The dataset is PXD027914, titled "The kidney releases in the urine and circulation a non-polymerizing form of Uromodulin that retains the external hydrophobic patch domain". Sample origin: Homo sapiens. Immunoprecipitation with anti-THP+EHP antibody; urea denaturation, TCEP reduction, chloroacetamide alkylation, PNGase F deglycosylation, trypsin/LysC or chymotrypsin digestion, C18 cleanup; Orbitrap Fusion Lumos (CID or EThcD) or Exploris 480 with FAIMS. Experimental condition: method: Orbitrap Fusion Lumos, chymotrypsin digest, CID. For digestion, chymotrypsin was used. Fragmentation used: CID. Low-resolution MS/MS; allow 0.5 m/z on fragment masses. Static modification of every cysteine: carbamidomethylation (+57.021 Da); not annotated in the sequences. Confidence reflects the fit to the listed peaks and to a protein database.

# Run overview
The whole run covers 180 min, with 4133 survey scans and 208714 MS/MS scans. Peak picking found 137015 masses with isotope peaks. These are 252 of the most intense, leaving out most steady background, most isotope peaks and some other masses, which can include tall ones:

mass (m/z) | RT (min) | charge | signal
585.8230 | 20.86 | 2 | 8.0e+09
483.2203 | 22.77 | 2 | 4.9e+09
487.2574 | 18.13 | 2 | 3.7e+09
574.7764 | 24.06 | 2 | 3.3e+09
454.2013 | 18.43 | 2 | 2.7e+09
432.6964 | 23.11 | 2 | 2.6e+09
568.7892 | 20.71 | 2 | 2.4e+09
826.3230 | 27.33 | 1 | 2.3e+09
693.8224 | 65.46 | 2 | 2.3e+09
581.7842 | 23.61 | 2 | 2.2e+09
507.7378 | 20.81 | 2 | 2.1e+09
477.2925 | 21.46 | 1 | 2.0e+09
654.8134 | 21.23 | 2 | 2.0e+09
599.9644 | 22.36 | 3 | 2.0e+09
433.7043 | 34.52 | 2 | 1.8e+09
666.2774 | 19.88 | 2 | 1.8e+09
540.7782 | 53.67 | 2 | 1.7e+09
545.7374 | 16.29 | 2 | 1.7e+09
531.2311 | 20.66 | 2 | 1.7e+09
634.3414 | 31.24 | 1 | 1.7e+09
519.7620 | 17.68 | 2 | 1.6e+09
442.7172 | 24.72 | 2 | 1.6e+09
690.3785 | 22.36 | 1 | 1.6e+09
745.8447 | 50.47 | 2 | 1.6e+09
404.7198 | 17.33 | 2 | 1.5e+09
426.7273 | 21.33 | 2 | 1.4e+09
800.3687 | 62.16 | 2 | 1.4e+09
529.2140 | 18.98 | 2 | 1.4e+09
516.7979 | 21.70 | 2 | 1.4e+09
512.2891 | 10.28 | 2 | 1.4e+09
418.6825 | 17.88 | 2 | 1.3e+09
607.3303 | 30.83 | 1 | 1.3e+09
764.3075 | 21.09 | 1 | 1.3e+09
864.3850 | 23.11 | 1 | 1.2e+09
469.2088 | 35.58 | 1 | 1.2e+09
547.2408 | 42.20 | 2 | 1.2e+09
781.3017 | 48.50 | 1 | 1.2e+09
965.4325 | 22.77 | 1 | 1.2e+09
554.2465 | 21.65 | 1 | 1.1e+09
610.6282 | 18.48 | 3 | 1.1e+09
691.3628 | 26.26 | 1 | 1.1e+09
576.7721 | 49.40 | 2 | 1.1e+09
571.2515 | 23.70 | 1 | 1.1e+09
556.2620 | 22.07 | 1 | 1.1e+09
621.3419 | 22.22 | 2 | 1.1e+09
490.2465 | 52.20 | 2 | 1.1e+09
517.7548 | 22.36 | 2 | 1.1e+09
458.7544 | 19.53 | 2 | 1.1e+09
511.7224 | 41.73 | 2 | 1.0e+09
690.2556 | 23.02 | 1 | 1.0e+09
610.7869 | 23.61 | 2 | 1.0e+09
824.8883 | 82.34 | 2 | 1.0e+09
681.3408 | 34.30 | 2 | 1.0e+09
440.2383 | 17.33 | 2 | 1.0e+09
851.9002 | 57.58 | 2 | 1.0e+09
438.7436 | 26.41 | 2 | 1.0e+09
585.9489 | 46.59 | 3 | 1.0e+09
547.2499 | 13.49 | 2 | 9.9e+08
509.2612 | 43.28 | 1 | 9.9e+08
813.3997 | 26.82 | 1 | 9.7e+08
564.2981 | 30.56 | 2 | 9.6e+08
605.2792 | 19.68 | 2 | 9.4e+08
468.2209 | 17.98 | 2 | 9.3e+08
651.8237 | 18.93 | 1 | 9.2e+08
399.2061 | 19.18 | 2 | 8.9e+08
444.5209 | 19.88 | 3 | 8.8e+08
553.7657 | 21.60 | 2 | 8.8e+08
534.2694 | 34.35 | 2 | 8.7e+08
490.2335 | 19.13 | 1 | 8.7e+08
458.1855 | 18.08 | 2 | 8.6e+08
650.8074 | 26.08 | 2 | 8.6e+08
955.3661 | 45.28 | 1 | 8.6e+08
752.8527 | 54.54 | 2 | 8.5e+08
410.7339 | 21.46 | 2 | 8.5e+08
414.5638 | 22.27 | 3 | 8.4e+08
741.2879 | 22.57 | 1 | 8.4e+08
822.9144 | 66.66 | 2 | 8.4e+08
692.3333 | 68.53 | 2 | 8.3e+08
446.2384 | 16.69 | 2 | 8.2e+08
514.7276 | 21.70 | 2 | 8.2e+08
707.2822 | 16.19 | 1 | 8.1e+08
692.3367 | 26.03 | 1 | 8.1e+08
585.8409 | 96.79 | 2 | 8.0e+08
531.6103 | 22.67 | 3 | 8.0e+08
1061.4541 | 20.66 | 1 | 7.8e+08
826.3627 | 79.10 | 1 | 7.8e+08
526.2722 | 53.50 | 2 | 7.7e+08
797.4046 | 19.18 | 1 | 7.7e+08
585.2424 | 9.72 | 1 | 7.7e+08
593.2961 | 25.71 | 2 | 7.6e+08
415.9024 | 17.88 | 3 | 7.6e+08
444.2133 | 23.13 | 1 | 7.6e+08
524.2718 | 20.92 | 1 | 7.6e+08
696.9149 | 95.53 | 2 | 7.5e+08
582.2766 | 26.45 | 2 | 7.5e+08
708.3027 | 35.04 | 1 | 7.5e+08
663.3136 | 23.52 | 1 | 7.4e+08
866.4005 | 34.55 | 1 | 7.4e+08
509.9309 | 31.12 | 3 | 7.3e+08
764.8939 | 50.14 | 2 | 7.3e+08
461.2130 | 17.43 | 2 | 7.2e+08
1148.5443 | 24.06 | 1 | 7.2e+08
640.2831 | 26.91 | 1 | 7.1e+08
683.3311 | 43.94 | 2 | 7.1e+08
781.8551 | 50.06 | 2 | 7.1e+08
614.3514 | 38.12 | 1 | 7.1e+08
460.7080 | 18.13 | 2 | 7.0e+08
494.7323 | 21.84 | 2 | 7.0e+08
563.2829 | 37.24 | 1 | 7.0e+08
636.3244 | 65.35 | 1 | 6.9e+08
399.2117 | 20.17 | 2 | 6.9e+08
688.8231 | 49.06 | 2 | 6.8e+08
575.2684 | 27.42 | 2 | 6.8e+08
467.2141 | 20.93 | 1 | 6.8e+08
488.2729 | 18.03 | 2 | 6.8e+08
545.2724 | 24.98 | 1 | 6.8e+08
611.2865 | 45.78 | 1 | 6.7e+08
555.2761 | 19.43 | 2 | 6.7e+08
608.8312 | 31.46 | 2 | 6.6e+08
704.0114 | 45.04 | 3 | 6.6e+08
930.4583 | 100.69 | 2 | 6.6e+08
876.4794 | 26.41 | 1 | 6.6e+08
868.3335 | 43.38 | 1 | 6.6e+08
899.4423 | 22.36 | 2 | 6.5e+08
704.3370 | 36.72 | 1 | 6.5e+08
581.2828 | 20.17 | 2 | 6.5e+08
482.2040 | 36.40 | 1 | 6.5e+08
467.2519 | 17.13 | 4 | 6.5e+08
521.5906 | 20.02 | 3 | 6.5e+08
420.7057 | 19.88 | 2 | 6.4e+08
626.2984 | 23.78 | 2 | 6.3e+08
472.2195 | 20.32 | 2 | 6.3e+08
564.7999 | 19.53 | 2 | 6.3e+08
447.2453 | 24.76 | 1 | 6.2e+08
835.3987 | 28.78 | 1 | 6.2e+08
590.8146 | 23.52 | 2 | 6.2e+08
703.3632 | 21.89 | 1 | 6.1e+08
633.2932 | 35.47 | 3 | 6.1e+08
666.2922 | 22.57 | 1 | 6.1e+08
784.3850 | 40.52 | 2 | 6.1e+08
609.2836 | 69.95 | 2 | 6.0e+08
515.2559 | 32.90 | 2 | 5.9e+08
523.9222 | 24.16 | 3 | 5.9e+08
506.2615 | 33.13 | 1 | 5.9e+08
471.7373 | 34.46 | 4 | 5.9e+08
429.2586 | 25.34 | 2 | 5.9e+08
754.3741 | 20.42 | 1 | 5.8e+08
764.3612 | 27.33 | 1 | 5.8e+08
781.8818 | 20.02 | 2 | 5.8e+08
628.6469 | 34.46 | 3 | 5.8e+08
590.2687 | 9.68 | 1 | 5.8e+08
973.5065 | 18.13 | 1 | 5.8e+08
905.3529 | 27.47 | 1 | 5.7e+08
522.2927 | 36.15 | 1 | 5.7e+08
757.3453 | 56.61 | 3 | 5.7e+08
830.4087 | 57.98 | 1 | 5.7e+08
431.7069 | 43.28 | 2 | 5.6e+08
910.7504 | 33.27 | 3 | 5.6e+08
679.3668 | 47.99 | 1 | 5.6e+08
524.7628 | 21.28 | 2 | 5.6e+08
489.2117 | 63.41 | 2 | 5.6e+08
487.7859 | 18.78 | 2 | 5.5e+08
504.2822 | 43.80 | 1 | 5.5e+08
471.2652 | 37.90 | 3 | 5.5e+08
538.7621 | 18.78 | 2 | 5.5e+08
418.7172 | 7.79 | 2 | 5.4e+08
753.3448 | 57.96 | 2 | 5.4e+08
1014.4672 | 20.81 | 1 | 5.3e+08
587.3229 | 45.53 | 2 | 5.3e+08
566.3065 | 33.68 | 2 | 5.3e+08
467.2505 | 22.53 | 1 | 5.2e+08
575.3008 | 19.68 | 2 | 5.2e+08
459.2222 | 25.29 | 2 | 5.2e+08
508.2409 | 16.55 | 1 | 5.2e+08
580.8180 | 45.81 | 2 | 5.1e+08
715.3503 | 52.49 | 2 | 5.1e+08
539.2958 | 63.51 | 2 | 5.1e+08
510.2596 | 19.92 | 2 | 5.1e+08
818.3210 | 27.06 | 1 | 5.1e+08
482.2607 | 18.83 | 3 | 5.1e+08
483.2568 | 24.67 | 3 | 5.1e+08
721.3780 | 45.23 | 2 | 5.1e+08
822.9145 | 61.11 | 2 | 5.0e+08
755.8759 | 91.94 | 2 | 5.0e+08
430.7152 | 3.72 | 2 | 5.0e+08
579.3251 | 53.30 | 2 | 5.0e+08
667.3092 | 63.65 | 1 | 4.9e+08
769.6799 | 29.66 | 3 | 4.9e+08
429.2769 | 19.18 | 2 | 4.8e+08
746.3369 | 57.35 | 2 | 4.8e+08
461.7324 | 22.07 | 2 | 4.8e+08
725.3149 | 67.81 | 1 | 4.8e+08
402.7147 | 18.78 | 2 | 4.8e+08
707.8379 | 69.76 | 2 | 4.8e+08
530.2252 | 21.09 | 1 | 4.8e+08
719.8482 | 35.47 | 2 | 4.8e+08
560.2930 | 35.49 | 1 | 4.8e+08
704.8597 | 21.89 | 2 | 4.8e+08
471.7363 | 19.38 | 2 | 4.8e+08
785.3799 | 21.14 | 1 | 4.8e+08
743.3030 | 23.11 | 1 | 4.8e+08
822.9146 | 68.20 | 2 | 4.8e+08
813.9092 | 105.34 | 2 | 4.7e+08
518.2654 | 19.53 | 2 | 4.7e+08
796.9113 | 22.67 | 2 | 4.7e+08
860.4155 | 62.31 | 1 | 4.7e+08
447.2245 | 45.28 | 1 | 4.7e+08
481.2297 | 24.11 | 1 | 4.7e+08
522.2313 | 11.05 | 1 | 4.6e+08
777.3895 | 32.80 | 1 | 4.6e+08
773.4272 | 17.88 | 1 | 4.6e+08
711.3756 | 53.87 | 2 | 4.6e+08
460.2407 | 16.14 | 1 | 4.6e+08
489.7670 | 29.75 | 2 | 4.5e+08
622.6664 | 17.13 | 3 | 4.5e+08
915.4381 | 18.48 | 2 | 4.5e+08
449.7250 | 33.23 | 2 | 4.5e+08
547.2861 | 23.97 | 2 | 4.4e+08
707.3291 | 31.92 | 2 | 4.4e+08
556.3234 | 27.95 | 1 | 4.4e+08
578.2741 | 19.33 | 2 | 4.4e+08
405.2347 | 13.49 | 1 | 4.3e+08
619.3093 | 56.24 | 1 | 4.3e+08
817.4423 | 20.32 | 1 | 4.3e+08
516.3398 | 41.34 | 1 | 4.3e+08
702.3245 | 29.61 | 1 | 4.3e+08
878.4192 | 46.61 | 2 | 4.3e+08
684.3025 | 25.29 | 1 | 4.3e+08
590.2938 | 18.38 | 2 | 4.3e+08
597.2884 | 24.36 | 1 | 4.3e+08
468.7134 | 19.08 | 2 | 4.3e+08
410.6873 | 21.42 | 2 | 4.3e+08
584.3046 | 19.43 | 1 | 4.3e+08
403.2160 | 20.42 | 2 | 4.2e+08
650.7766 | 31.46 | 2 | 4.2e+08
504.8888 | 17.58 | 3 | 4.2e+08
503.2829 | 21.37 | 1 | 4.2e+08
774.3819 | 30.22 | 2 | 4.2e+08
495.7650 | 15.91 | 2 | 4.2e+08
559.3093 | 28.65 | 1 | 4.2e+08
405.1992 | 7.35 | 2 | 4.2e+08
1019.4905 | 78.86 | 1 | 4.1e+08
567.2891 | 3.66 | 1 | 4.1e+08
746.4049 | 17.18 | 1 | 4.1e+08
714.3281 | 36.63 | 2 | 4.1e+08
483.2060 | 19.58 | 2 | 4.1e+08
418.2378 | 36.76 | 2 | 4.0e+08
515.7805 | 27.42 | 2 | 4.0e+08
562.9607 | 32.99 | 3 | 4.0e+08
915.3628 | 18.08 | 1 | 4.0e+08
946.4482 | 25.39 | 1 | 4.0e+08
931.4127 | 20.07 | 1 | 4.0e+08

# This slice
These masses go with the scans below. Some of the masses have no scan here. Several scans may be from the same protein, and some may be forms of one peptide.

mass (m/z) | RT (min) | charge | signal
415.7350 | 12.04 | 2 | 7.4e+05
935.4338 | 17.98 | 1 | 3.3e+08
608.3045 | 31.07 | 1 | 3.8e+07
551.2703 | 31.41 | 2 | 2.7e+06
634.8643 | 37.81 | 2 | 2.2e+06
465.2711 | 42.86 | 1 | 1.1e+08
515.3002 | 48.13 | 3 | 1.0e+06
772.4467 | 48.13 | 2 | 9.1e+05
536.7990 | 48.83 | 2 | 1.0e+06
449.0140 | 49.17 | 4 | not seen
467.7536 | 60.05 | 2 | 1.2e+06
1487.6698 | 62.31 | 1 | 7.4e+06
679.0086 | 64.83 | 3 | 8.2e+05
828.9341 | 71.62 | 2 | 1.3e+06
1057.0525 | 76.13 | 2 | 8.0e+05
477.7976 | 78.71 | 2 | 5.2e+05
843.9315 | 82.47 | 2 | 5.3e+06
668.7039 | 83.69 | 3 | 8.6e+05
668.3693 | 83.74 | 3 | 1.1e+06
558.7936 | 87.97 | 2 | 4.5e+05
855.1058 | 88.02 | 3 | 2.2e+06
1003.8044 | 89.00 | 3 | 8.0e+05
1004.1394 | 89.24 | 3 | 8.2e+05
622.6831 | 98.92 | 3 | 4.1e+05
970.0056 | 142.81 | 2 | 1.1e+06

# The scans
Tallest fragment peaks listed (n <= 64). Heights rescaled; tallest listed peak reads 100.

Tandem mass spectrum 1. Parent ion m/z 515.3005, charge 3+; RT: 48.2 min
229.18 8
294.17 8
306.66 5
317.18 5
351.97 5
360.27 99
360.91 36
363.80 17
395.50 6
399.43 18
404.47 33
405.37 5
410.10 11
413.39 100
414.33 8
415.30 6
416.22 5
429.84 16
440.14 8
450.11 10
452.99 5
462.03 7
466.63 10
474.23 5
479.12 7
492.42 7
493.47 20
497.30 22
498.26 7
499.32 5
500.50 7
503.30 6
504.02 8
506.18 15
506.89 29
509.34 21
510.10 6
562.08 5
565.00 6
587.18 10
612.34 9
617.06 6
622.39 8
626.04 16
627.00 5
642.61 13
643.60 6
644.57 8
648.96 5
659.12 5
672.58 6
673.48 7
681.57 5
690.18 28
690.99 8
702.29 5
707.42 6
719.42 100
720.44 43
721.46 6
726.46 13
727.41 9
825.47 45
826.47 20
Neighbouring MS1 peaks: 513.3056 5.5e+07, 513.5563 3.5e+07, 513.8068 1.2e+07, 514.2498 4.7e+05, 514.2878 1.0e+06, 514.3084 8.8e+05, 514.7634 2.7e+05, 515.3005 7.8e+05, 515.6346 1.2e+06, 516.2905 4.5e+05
Explained peaks: 294.17: y2 +KF, 622.39: y5 +ISQ, 719.42: y6 +P, 360.27: y6^2, 410.10: y7^2 +V, 466.63: y8^2 +N, 565.00: y10^2 +PV, 612.34: b6, 306.66: b6^2, 726.46: b7 +N, 363.80: b7^2, 825.47: b8 +V, 413.39: b8^2, 626.04: b12^2, 690.18: b13^2 +K, 404.47: b8-18^2, 720.44: y6 isotope, 826.47: b8 isotope
Interpretation: VKSTPVNVPISQKF [confident]

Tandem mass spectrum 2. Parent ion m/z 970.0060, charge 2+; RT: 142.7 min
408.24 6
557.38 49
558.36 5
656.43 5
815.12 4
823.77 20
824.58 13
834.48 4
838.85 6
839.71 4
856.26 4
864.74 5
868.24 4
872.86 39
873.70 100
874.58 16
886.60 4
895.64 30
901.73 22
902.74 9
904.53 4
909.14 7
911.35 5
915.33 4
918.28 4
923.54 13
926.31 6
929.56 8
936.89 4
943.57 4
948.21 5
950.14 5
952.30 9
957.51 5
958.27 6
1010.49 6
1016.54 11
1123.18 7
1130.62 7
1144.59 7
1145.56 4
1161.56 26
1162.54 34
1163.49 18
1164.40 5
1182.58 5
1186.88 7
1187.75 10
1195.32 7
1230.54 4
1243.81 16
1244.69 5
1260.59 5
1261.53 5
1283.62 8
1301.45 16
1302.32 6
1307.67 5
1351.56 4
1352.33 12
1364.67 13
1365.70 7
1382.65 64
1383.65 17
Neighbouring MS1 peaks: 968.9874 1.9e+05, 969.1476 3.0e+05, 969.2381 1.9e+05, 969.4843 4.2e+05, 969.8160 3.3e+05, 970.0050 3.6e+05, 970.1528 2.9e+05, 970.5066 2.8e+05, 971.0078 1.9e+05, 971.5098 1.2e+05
Explained peaks: 557.38: y5, 656.43: y6 +V, 929.56: y9 +GDT, 1016.54: y10 +S, 923.54: b9, 1010.49: b10 +S, 1182.58: b12 +GD, 1283.62: b13 +T, 1382.65: b14 +V, 1364.67: b14-18, 558.36: y5 isotope, 1383.65: b14 isotope
Interpretation: NLPAAIEDVSGDTVPQSIL [fairly confident]

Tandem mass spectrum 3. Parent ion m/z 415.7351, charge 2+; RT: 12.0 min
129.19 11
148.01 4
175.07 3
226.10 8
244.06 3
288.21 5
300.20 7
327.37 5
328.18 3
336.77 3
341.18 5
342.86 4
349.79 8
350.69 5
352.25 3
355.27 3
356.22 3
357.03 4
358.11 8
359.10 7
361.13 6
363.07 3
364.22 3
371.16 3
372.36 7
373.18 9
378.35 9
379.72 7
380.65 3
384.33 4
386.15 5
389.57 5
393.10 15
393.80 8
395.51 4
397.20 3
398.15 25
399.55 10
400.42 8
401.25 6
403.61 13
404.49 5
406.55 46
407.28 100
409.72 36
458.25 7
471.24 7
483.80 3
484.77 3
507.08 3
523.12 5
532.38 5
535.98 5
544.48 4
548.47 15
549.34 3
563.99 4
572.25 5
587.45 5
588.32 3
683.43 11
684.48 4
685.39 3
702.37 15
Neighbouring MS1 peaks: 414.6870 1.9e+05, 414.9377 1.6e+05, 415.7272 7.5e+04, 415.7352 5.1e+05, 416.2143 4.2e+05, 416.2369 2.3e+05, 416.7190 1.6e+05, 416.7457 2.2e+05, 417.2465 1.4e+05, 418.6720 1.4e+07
Explained peaks: 148.01: y1 +E, 373.18: y3 +PK, 702.37: y6 +DTL, 244.06: b2 +KD, 458.25: b4 +TL, 683.43: b6 +PK, 226.10: b2-18, 406.55: p-18^2
Interpretation: KDTLPKE [fairly confident]

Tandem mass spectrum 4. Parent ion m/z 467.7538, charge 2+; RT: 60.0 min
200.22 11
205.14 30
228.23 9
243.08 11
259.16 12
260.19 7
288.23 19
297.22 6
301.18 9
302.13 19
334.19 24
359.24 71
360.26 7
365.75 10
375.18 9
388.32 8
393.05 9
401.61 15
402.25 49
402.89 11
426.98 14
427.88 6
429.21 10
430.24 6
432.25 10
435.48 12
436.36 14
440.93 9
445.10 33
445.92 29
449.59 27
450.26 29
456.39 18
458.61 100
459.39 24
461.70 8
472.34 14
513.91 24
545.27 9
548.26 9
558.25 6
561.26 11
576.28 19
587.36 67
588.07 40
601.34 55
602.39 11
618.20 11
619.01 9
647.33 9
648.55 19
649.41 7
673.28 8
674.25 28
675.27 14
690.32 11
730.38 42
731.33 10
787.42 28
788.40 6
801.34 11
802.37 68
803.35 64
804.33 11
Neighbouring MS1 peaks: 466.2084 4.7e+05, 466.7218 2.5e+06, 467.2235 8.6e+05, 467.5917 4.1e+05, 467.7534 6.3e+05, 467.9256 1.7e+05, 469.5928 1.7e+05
Explained peaks: 288.23: y2 +RL, 359.24: y3 +A, 472.34: y4 +I, 601.34: y5 +E, 301.18: y5^2, 730.38: y6 +E, 365.75: y6^2, 787.42: y7 +G, 205.14: b2 +FG, 334.19: b3 +E, 576.28: b5 +EI, 647.33: b6 +A, 402.25: b7^2 +R, 558.25: b5-18, 458.61: p-18^2, 360.26: y3 isotope, 602.39: y5 isotope, 731.33: y6 isotope, 788.40: y7 isotope
Interpretation: FGEEIARL [confident]

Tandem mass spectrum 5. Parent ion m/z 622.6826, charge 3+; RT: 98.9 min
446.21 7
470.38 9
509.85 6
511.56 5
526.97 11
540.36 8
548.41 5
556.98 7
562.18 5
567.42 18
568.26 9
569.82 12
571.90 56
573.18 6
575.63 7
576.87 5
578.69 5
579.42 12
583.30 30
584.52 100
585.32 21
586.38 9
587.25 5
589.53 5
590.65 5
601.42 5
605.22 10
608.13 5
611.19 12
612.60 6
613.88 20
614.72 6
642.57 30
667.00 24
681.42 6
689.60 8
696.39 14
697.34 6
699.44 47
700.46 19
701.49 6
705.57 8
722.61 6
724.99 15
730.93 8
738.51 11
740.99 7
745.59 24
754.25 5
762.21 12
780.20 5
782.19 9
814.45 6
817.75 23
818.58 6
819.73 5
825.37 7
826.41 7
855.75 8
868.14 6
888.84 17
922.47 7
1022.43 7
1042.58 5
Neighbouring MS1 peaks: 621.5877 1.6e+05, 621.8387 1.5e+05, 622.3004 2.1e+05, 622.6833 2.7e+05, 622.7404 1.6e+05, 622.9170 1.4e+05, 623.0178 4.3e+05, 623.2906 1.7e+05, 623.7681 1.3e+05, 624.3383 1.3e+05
Explained peaks: 699.44: y7, 814.45: y8 +D, 1042.58: y10 +DL, 642.57: y12^2 +LK, 583.30: b5, 696.39: b6 +L, 470.38: b8^2 +KD, 526.97: b9^2 +L, 782.19: b14^2, 817.75: b15^2 +A, 584.52: b10^2 or y16^3, 697.34: b6 isotope, 700.46: y7 isotope
Interpretation: DRVPDLKDLDPIGKATL [confident]

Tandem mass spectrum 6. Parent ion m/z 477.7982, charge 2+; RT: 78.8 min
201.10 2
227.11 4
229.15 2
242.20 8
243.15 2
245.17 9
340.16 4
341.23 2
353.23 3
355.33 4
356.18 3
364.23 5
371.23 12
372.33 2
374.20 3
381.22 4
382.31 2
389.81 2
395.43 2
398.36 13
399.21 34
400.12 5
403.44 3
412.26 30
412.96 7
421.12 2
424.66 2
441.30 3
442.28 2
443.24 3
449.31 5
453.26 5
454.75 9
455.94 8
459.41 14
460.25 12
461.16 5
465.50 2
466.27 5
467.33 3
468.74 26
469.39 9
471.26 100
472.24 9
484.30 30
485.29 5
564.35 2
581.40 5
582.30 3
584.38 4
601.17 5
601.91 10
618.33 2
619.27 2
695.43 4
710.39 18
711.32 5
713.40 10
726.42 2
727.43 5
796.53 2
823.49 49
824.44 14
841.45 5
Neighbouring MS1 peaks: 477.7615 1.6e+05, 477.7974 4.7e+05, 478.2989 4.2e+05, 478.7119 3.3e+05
Explained peaks: 245.17: y2 +LL, 374.20: y3 +E, 471.26: y4 +P, 584.38: y5 +L, 713.40: y6 +E, 841.45: y7 +K, 242.20: b2 +IK, 371.23: b3 +E, 484.30: b4 +L, 581.40: b5 +P, 710.39: b6 +E, 823.49: b7 +L, 453.26: y4-18, 695.43: y6-18, 353.23: b3-18, 466.27: b4-18, 564.35: b5-17, 412.26: b7^2 or y7-18^2, 468.74: p-18^2, 372.33: b3 isotope, 472.24: y4 isotope, 485.29: b4 isotope, 711.32: b6 isotope
Interpretation: IKELPELL [confident]

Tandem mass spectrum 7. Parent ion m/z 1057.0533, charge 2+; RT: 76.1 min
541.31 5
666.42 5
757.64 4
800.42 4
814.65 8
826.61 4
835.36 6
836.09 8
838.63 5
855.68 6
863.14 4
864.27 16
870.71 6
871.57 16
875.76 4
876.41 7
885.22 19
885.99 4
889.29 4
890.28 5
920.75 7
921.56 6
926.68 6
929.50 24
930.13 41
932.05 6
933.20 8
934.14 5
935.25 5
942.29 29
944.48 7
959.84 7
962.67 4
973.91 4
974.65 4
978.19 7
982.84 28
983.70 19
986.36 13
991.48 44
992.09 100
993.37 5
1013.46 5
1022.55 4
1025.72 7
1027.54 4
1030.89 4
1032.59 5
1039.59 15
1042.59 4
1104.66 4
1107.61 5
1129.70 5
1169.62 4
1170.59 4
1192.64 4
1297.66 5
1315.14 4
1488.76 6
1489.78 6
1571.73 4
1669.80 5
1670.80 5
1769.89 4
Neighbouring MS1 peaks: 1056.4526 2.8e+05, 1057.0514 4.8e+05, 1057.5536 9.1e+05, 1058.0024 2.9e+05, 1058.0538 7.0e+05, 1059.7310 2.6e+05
Explained peaks: 944.48: y9, 1192.64: y11 +TM[Oxidation], 1488.76: y14 +PAK, 929.50: y18^2, 986.36: y19^2 +I, 1022.55: b11, 1169.62: b12 +M[Oxidation], 1297.66: b13 +Q, 1669.80: b17, 885.22: b18^2 +V, 942.29: b19^2 +N, 991.48: b20^2 +V, 933.20: b19-18^2, 1170.59: b12 isotope, 1489.78: y14 isotope, 1670.80: b17 isotope
Interpretation: AAIPSANPAKTM[Oxidation]QGSEVVNVL [confident]

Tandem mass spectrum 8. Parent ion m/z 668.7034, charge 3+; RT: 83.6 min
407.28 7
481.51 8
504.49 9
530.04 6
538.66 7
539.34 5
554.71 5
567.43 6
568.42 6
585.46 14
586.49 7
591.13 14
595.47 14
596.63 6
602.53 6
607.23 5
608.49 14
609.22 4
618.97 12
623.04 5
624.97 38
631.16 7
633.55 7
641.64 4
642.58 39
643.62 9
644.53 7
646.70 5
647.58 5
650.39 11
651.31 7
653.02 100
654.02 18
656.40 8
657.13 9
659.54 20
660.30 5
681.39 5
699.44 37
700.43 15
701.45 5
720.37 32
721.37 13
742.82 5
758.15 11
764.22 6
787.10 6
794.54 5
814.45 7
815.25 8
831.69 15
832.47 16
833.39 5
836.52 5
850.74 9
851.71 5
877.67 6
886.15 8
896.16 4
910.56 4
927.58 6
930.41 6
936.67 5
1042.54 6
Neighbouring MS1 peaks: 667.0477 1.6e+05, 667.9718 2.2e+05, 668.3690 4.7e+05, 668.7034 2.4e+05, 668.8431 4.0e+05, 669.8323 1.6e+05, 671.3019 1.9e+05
Explained peaks: 602.53: y6, 699.44: y7 +P, 814.45: y8 +D, 927.58: y9 +L, 1042.54: y10 +D, 642.58: y12^2 +LK, 720.37: b6, 481.51: b8^2 +LK, 595.47: b10^2 +DL, 653.02: b11^2 +D, 758.15: b13^2 +PI, 850.74: b15^2 +GK, 886.15: b16^2 +A, 591.13: b16^3, 936.67: b17^2 +T, 624.97: b17^3, 681.39: y7-18, 700.43: y7 isotope, 721.37: b6 isotope
Interpretation: HDRVPDLKDLDPIGKATL picked at isotope +1 [confident]

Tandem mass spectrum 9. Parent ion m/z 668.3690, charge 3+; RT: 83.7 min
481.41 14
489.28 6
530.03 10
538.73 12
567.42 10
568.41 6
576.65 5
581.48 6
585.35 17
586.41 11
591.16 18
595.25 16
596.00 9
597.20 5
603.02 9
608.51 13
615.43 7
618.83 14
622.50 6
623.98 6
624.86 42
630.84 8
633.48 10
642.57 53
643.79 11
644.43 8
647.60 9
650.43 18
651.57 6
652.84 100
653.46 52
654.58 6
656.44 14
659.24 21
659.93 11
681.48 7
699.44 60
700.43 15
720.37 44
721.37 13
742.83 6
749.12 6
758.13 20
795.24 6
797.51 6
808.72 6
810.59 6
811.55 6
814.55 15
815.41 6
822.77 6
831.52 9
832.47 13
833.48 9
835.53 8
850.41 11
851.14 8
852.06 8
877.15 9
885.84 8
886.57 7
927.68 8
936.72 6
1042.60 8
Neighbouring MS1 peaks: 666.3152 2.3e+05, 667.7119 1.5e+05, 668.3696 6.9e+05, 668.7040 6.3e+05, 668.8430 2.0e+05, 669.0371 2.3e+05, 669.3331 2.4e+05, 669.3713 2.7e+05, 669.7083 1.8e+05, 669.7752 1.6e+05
Compared with scan 5, the neutral mass is about 137.06 Da heavier. The peaks in common include that scan's y7, y8, y10 and y12^2. Moved by the same mass, divided by the ion's charge: that scan's b5 to 720.37 (b6 here), b8^2 to 538.73 (b9^2 here), b9^2 to 595.25 (b10^2 here), b14^2 to 850.41 (b15^2 here).
Explained peaks: 489.28: y5, 699.44: y7 +PI, 814.55: y8 +D, 1042.60: y10 +DL, 642.57: y12^2 +LK, 720.37: b6, 481.41: b8^2 +LK, 538.73: b9^2 +D, 595.25: b10^2 +L, 652.84: b11^2 +D, 758.13: b13^2 +PI, 850.41: b15^2 +GK, 936.72: b17^2 +AT, 624.86: b17^3, 681.48: y7-18, 877.15: b16-18^2, 927.68: y9 or b17-18^2, 700.43: y7 isotope, 721.37: b6 isotope
Interpretation: HDRVPDLKDLDPIGKATL [confident]

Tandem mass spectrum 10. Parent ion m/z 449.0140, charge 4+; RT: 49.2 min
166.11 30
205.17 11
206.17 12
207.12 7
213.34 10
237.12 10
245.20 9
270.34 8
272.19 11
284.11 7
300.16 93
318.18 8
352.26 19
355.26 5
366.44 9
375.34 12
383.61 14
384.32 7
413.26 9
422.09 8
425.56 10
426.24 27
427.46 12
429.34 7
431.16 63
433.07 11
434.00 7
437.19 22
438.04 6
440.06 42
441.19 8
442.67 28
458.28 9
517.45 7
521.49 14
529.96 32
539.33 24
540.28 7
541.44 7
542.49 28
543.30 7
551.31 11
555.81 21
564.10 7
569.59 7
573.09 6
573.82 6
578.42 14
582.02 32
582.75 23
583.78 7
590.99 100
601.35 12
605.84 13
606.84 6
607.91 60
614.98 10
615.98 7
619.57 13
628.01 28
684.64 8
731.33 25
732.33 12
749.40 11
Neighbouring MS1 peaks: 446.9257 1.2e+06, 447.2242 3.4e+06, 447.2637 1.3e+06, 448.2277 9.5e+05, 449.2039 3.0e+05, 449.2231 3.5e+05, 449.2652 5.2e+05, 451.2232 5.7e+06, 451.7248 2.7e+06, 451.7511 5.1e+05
Explained peaks: 284.11: y2 +KH, 355.26: y3 +A, 426.24: y4 +A, 539.33: y5 +L, 270.34: y5^2, 458.28: b4, 529.96: b9^2, 578.42: b10^2 +P, 628.01: b11^2 +V, 684.64: b12^2 +L, 555.81: y10^2 or y15^3, 540.28: y5 isotope
Interpretation: KDTLPKEVFPVLAAKH [confident]

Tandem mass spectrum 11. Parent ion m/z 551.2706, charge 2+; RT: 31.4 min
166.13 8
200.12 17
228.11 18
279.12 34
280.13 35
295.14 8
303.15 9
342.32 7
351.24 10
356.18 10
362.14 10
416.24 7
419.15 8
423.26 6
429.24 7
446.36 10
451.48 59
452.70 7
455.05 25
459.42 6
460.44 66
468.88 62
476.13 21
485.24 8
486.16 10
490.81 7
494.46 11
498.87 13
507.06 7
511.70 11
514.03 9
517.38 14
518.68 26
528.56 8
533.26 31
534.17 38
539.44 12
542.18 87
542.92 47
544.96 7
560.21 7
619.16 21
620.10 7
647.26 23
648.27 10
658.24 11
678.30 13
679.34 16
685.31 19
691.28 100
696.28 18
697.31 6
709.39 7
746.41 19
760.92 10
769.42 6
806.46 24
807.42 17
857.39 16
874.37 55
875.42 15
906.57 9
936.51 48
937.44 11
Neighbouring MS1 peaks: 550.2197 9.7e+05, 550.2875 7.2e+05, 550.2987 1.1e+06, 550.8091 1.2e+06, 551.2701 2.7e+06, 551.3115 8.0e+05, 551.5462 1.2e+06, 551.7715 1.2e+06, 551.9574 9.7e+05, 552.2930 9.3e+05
Explained peaks: 166.13: y1 +F, 295.14: y2 +E, 423.26: y3 +Q, 560.21: y4 +H, 647.26: y5 +S, 746.41: y6 +V, 874.37: y7 +Q, 494.46: y8^2 +I, 228.11: b2 +NI, 356.18: b3 +Q, 679.34: b6 +VSH, 936.51: b8 +QE, 468.88: b8^2, 857.39: y7-17, 200.12: a2, 648.27: y5 isotope, 875.42: y7 isotope, 937.44: b8 isotope
Interpretation: NIQVSHQEF [confident]

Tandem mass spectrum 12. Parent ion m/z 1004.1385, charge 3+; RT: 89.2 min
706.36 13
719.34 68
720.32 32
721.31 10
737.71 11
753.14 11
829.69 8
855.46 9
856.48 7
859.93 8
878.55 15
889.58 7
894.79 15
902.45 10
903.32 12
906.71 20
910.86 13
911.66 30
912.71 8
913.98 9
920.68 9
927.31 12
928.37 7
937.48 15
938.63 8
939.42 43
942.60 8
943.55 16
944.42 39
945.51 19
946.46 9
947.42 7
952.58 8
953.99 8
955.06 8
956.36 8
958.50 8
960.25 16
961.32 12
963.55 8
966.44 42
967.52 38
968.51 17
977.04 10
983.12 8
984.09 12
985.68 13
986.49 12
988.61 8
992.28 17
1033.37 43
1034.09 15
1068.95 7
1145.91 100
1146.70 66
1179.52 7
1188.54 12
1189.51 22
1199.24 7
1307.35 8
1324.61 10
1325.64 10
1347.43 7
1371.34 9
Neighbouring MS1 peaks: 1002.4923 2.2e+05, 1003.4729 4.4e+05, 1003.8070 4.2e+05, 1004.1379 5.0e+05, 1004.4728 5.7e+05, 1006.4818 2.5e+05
Explained peaks: 719.34: y6, 944.42: y8 +PQ, 1188.54: y10 +PF, 706.36: b7, 966.44: b9 +PY, 910.86: b17^2, 1033.37: b19^2 +PF, 1145.91: b21^2 +PQ, 720.32: y6 isotope, 945.51: y8 isotope
Interpretation: HQSPGQAPYPGPQQPSYPFPQPPQQSY picked at isotope +2 [tentative]; HQSPGQAPYPGPQ[Deamidated]QPSYPFPQPPQQSY picked at isotope +1 [doubtful]; HQSPGQAPYPGPQQ[Deamidated]PSYPFPQPPQQSY picked at isotope +1 [doubtful]

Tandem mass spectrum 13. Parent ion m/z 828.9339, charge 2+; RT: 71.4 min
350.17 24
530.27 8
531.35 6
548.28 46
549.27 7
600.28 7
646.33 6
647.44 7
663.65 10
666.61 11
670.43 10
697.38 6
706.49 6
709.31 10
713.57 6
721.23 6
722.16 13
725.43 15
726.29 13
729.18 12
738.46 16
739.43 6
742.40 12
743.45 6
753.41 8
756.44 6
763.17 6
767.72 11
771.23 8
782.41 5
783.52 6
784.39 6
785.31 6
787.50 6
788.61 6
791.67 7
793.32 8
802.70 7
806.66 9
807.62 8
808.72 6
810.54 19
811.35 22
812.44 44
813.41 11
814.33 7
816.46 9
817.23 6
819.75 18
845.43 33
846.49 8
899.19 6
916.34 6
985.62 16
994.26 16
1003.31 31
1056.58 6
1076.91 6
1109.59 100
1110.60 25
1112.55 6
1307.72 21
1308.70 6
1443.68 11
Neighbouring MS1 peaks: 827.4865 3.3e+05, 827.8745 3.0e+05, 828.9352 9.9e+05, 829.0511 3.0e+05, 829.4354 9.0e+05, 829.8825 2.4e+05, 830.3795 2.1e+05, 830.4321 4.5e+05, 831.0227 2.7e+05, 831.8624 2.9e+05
Explained peaks: 350.17: y3 +PAY, 548.28: y5 +PT, 845.43: y8 +PSI, 916.34: y9 +A, 1003.31: y10 +S, 812.44: b8, 1109.59: b11 +PSI, 1307.72: b13 +PT, 738.46: b15^2 +PA, 530.27: y5-18, 784.39: a8, 819.75: p-18^2, 549.27: y5 isotope, 813.41: b8 isotope, 846.49: y8 isotope, 1110.60: b11 isotope, 1308.70: b13 isotope
Interpretation: SIAREPSAPSIPTPAY [confident]

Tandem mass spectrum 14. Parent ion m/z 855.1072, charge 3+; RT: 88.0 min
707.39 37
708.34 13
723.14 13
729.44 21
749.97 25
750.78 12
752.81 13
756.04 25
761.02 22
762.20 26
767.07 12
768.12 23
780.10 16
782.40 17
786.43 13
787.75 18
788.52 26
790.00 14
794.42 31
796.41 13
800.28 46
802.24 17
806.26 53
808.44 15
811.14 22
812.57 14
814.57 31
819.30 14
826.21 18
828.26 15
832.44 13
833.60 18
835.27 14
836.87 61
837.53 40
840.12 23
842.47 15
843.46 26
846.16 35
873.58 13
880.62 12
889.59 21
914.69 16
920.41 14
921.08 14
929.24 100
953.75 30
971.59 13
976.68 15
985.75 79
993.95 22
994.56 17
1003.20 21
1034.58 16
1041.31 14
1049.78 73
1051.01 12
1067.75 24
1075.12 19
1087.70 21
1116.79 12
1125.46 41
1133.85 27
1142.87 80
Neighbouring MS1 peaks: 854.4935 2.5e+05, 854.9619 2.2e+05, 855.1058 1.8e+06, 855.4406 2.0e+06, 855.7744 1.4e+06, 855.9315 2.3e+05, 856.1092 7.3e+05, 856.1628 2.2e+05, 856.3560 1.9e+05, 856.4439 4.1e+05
Explained peaks: 707.39: y6, 761.02: y13^2, 889.59: y15^2 +KE, 953.75: y16^2 +K, 1003.20: y17^2 +V, 1067.75: y18^2 +E, 1125.46: y19^2 +D, 786.43: b7, 749.97: b13^2, 814.57: b14^2 +E, 929.24: b16^2 +ND, 985.75: b17^2 +L, 1049.78: b18^2 +K, 1142.87: b20^2 +SV, 800.28: b21^3 +N, 708.34: y6 isotope
Interpretation: SNLDEVKKEREGLENDLKSVNF [confident]

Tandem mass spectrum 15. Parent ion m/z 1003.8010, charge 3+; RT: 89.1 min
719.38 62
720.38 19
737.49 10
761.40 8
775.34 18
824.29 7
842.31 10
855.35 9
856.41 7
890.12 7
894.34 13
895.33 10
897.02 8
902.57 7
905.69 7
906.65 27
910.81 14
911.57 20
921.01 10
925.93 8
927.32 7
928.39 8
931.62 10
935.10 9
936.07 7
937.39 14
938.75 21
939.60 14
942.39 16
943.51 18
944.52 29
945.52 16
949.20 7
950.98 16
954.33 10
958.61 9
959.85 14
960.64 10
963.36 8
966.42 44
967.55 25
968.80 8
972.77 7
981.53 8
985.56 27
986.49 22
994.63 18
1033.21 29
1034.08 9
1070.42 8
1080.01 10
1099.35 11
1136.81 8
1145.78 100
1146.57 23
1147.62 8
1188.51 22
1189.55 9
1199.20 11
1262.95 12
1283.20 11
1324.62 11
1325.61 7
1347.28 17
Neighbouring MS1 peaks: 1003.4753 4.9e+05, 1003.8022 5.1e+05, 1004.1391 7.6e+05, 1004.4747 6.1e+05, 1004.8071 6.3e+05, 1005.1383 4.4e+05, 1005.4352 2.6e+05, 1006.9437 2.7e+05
Explained peaks: 719.38: y6, 966.42: b9, 737.49: b14^2, 1033.21: b19^2, 1145.78: b21^2 +PQ[Deamidated], 927.32: y8-18, 720.38: y6 isotope, 967.55: b9 isotope
Interpretation: HQSPGQAPYPGPQQPSYPFPQ[Deamidated]PPQQSY [doubtful]; HQSPGQAPYPGPQQ[Deamidated]PSYPFPQPPQQSY [doubtful]; HQSPGQAPYPGPQ[Deamidated]QPSYPFPQPPQQSY [doubtful]; HQSPGQAPYPGPQQPSYPFPQPPQ[Deamidated]QSY [doubtful]

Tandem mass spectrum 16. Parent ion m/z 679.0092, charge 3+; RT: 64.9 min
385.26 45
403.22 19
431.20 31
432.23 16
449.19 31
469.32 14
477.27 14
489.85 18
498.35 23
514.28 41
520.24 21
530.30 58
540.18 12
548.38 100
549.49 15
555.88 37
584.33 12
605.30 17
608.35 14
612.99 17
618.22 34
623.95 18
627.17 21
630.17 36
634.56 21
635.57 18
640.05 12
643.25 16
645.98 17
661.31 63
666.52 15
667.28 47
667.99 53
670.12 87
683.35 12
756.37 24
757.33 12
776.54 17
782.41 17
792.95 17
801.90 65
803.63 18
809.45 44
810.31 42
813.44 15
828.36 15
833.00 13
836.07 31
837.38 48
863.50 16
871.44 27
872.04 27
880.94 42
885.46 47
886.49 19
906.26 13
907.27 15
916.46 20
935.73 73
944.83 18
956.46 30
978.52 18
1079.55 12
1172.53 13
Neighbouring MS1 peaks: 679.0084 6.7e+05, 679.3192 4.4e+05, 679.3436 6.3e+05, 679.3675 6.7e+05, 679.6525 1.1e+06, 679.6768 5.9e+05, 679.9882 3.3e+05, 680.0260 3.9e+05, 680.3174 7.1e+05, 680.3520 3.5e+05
Explained peaks: 634.56: y5, 863.50: y7 +ND, 978.52: y8 +D, 489.85: y8^2, 1079.55: y9 +T, 540.18: y9^2, 498.35: b4, 756.37: b6 +EE, 885.46: b7 +E, 956.46: b8 +A, 1172.53: b10 +TD, 836.07: b14^2, 871.44: b15^2 +A, 935.73: b16^2 +K, 627.17: b5 or y16^3, 757.33: b6 isotope, 886.49: b7 isotope
Interpretation: RLLDEEEATDNDLRAKF [confident]

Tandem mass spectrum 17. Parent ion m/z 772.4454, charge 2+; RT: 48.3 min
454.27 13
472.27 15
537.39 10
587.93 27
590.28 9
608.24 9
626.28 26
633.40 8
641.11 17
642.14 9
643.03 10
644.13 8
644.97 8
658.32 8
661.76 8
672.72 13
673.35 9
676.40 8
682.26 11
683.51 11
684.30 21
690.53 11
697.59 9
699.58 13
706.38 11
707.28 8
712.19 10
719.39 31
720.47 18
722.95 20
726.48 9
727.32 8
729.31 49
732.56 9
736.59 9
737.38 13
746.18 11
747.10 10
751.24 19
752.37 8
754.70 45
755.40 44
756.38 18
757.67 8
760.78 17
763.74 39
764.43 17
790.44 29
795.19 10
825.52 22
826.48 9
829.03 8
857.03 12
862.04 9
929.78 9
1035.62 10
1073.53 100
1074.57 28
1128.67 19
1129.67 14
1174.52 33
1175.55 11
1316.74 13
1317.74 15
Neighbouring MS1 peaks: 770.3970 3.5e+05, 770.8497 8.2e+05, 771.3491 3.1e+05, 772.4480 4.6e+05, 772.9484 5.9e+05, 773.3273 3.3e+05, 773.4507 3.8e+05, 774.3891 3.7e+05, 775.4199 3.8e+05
The same neutral mass as scan 1, at another charge and at about the same time. Recurring here: scan 1's b7, b8 and y6.
Explained peaks: 719.39: y6, 1128.67: y10, 1316.74: y12 +ST, 722.95: y13^2 +K, 726.48: b7, 825.52: b8 +V, 1035.62: b10 +PI, 763.74: p-18^2, 720.47: y6 isotope, 826.48: b8 isotope, 1129.67: y10 isotope
Interpretation: VKSTPVNVPISQKF [fairly confident]

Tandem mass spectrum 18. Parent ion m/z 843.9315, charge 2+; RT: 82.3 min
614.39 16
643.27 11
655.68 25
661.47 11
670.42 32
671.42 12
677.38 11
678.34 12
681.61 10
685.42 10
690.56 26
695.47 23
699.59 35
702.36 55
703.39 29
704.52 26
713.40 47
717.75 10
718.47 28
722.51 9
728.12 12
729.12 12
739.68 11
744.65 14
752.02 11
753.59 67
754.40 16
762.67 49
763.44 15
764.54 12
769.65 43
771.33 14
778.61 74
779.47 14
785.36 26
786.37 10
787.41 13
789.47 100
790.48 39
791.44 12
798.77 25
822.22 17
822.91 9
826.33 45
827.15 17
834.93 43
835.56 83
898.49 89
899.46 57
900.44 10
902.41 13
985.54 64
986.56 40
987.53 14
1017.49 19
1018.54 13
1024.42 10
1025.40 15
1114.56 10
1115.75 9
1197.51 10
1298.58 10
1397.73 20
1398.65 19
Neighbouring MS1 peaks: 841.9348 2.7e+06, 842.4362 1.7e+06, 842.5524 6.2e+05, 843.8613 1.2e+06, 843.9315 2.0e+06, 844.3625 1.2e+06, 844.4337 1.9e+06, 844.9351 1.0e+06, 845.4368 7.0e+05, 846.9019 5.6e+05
Explained peaks: 702.36: y7, 789.47: y8 +S, 902.41: y9 +I, 1017.49: y10 +D, 670.42: b6, 785.36: b7 +D, 898.49: b8 +I, 985.54: b9 +S, 1197.51: b11 +PD, 1298.58: b12 +T, 1397.73: b13 +V, 699.59: b13^2, 778.61: b15^2 +GT, 834.93: p-18^2, 671.42: b6 isotope, 703.39: y7 isotope, 786.37: b7 isotope, 790.48: y8 isotope, 899.46: b8 isotope, 986.56: b9 isotope, 1018.54: y10 isotope, 1398.65: b13 isotope
Interpretation: SREPTVDISPDTVGTL [confident]

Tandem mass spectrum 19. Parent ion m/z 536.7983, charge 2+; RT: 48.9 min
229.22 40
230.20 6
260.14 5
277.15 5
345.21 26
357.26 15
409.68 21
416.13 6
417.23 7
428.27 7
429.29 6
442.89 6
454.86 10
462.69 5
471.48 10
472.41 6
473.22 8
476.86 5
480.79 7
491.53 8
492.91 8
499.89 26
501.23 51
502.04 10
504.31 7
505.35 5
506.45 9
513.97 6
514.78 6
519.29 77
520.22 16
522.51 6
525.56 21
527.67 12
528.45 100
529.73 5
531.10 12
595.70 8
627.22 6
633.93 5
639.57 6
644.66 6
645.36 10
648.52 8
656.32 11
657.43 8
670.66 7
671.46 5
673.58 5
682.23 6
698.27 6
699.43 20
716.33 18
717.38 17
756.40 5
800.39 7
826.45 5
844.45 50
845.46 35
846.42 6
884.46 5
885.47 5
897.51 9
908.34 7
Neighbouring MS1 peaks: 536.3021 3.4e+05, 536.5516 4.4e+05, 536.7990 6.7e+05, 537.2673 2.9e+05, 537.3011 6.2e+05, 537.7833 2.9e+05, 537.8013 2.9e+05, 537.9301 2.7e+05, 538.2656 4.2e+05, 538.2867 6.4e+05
Explained peaks: 229.22: y2 +PL, 357.26: y3 +K, 428.27: y4 +A, 656.32: y6 +DL, 884.46: y8 +EV, 417.23: b4, 645.36: b6 +DL, 716.33: b7 +A, 844.45: b8 +K, 471.48: b9^2 +P, 627.22: b6-18, 698.27: b7-18, 826.45: b8-18, 527.67: p-18^2, 845.46: b8 isotope
Interpretation: TSEVDLAKPL [confident]

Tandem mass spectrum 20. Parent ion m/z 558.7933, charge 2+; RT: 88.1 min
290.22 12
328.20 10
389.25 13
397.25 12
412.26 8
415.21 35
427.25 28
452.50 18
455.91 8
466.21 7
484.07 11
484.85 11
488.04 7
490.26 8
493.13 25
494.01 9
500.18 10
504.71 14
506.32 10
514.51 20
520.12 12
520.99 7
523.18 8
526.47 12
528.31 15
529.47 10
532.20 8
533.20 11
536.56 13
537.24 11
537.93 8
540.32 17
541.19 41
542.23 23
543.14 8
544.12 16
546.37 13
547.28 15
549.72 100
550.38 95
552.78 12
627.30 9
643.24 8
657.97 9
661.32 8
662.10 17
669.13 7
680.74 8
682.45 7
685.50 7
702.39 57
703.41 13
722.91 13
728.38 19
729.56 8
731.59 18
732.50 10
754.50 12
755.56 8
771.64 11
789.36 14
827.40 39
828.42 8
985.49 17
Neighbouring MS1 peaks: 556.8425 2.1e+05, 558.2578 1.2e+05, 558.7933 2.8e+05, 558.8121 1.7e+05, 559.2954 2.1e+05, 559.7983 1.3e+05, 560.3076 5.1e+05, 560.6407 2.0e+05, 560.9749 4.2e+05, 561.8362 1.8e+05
Against scan 18, the neutral mass is about 570.28 Da lighter. Recurring here: scan 18's y7 and y8. Moved by the same mass: that scan's b8 to 328.20 (b3 here), b9 to 415.21 (b4 here), b11 to 627.30 (b6 here), b12 to 728.38 (b7 here), b13 to 827.40 (b8 here).
Explained peaks: 290.22: y3 +GTL, 389.25: y4 +V, 490.26: y5 +T, 702.39: y7 +PD, 789.36: y8 +S, 328.20: b3 +VDI, 415.21: b4 +S, 627.30: b6 +PD, 728.38: b7 +T, 827.40: b8 +V, 985.49: b10 +GT, 397.25: b4-18, 549.72: p-18^2, 703.41: y7 isotope, 729.56: b7 isotope, 828.42: b8 isotope
Interpretation: VDISPDTVGTL [confident]

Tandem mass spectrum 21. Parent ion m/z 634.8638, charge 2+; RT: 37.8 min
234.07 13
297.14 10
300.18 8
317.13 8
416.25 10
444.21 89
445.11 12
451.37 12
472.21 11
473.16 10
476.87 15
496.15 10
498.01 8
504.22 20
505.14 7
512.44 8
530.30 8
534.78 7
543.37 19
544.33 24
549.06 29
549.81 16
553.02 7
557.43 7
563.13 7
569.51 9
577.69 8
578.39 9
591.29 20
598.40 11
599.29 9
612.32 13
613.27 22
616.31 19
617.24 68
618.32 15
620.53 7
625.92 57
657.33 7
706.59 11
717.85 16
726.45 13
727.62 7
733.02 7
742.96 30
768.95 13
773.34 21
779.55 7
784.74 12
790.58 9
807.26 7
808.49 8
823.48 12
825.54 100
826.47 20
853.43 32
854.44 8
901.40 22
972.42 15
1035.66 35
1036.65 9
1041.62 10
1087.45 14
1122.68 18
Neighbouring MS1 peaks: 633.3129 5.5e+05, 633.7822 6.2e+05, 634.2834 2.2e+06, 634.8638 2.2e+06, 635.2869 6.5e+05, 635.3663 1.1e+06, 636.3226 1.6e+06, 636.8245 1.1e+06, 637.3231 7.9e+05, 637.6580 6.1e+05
Relative to scan 17, this peptide measures about 275.16 Da lighter. Shared peaks include scan 17's b7, b8 and b10. Shifted by that mass: that scan's y6 to 444.21 (y4 here), y10 to 853.43 (y8 here), y12 to 1041.62 (y10 here).
Explained peaks: 234.07: y2 +SQ, 444.21: y4 +PI, 543.37: y5 +V, 657.33: y6 +N, 853.43: y8 +PV, 1041.62: y10 +ST, 416.25: b4, 612.32: b6 +PV, 726.45: b7 +N, 825.54: b8 +V, 1035.66: b10 +PI, 1122.68: b11 +S, 297.14: b3-18, 808.49: b8-17, 625.92: p-18^2, 445.11: y4 isotope, 727.62: b7 isotope, 826.47: b8 isotope, 854.44: y8 isotope, 1036.65: b10 isotope
Interpretation: VKSTPVNVPISQ [confident]

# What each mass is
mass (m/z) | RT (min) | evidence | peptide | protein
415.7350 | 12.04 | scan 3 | KDTLPKE | PDCD6IP
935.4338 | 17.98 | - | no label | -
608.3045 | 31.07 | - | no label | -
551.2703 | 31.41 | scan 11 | NIQVSHQEF | PDCD6IP
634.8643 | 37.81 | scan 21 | VKSTPVNVPISQ | PDCD6IP
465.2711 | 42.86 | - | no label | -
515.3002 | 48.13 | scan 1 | VKSTPVNVPISQKF | PDCD6IP
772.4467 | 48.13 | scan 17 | VKSTPVNVPISQKF | PDCD6IP
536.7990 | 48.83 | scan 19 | TSEVDLAKPL | PDCD6IP
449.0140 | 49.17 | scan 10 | KDTLPKEVFPVLAAKH | PDCD6IP
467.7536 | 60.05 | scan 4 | FGEEIARL | PDCD6IP
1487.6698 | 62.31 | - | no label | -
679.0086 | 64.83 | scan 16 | RLLDEEEATDNDLRAKF | PDCD6IP
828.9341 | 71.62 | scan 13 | SIAREPSAPSIPTPAY | PDCD6IP
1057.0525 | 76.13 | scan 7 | AAIPSANPAKTM[Oxidation]QGSEVVNVL | PDCD6IP
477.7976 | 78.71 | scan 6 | IKELPELL | PDCD6IP
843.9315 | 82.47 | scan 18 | SREPTVDISPDTVGTL | PDCD6IP
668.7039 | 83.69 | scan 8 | HDRVPDLKDLDPIGKATL picked at isotope +1 | PDCD6IP
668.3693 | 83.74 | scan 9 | HDRVPDLKDLDPIGKATL | PDCD6IP
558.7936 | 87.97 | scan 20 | VDISPDTVGTL | PDCD6IP
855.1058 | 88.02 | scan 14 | SNLDEVKKEREGLENDLKSVNF | PDCD6IP
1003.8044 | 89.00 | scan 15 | HQSPGQAPYPGPQQPSYPFPQ[Deamidated]PPQQSY (only a guess) | PDCD6IP, if the peptide is right
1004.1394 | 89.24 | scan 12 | HQSPGQAPYPGPQQPSYPFPQPPQQSY picked at isotope +2 (uncertain) | PDCD6IP
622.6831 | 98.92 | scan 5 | DRVPDLKDLDPIGKATL | PDCD6IP
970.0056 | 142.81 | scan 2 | NLPAAIEDVSGDTVPQSIL | PDCD6IP

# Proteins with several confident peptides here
- Scans 1, 2, 3, 4, 5, 6, 7, 8, 9, 10, 11, 12, 13, 14, 16, 17, 18, 19, 20 and 21: 18 peptides of Programmed cell death 6-interacting protein (PDCD6IP, Q8WUM4). These scans cover residues 12-21, 172-187, 234-249, 270-277, 320-351, 400-418, 437-444, 456-472, 532-552, 557-578, 628-636, 712-727 and 838-864 of its 868 residues. Scan 15 may belong here too.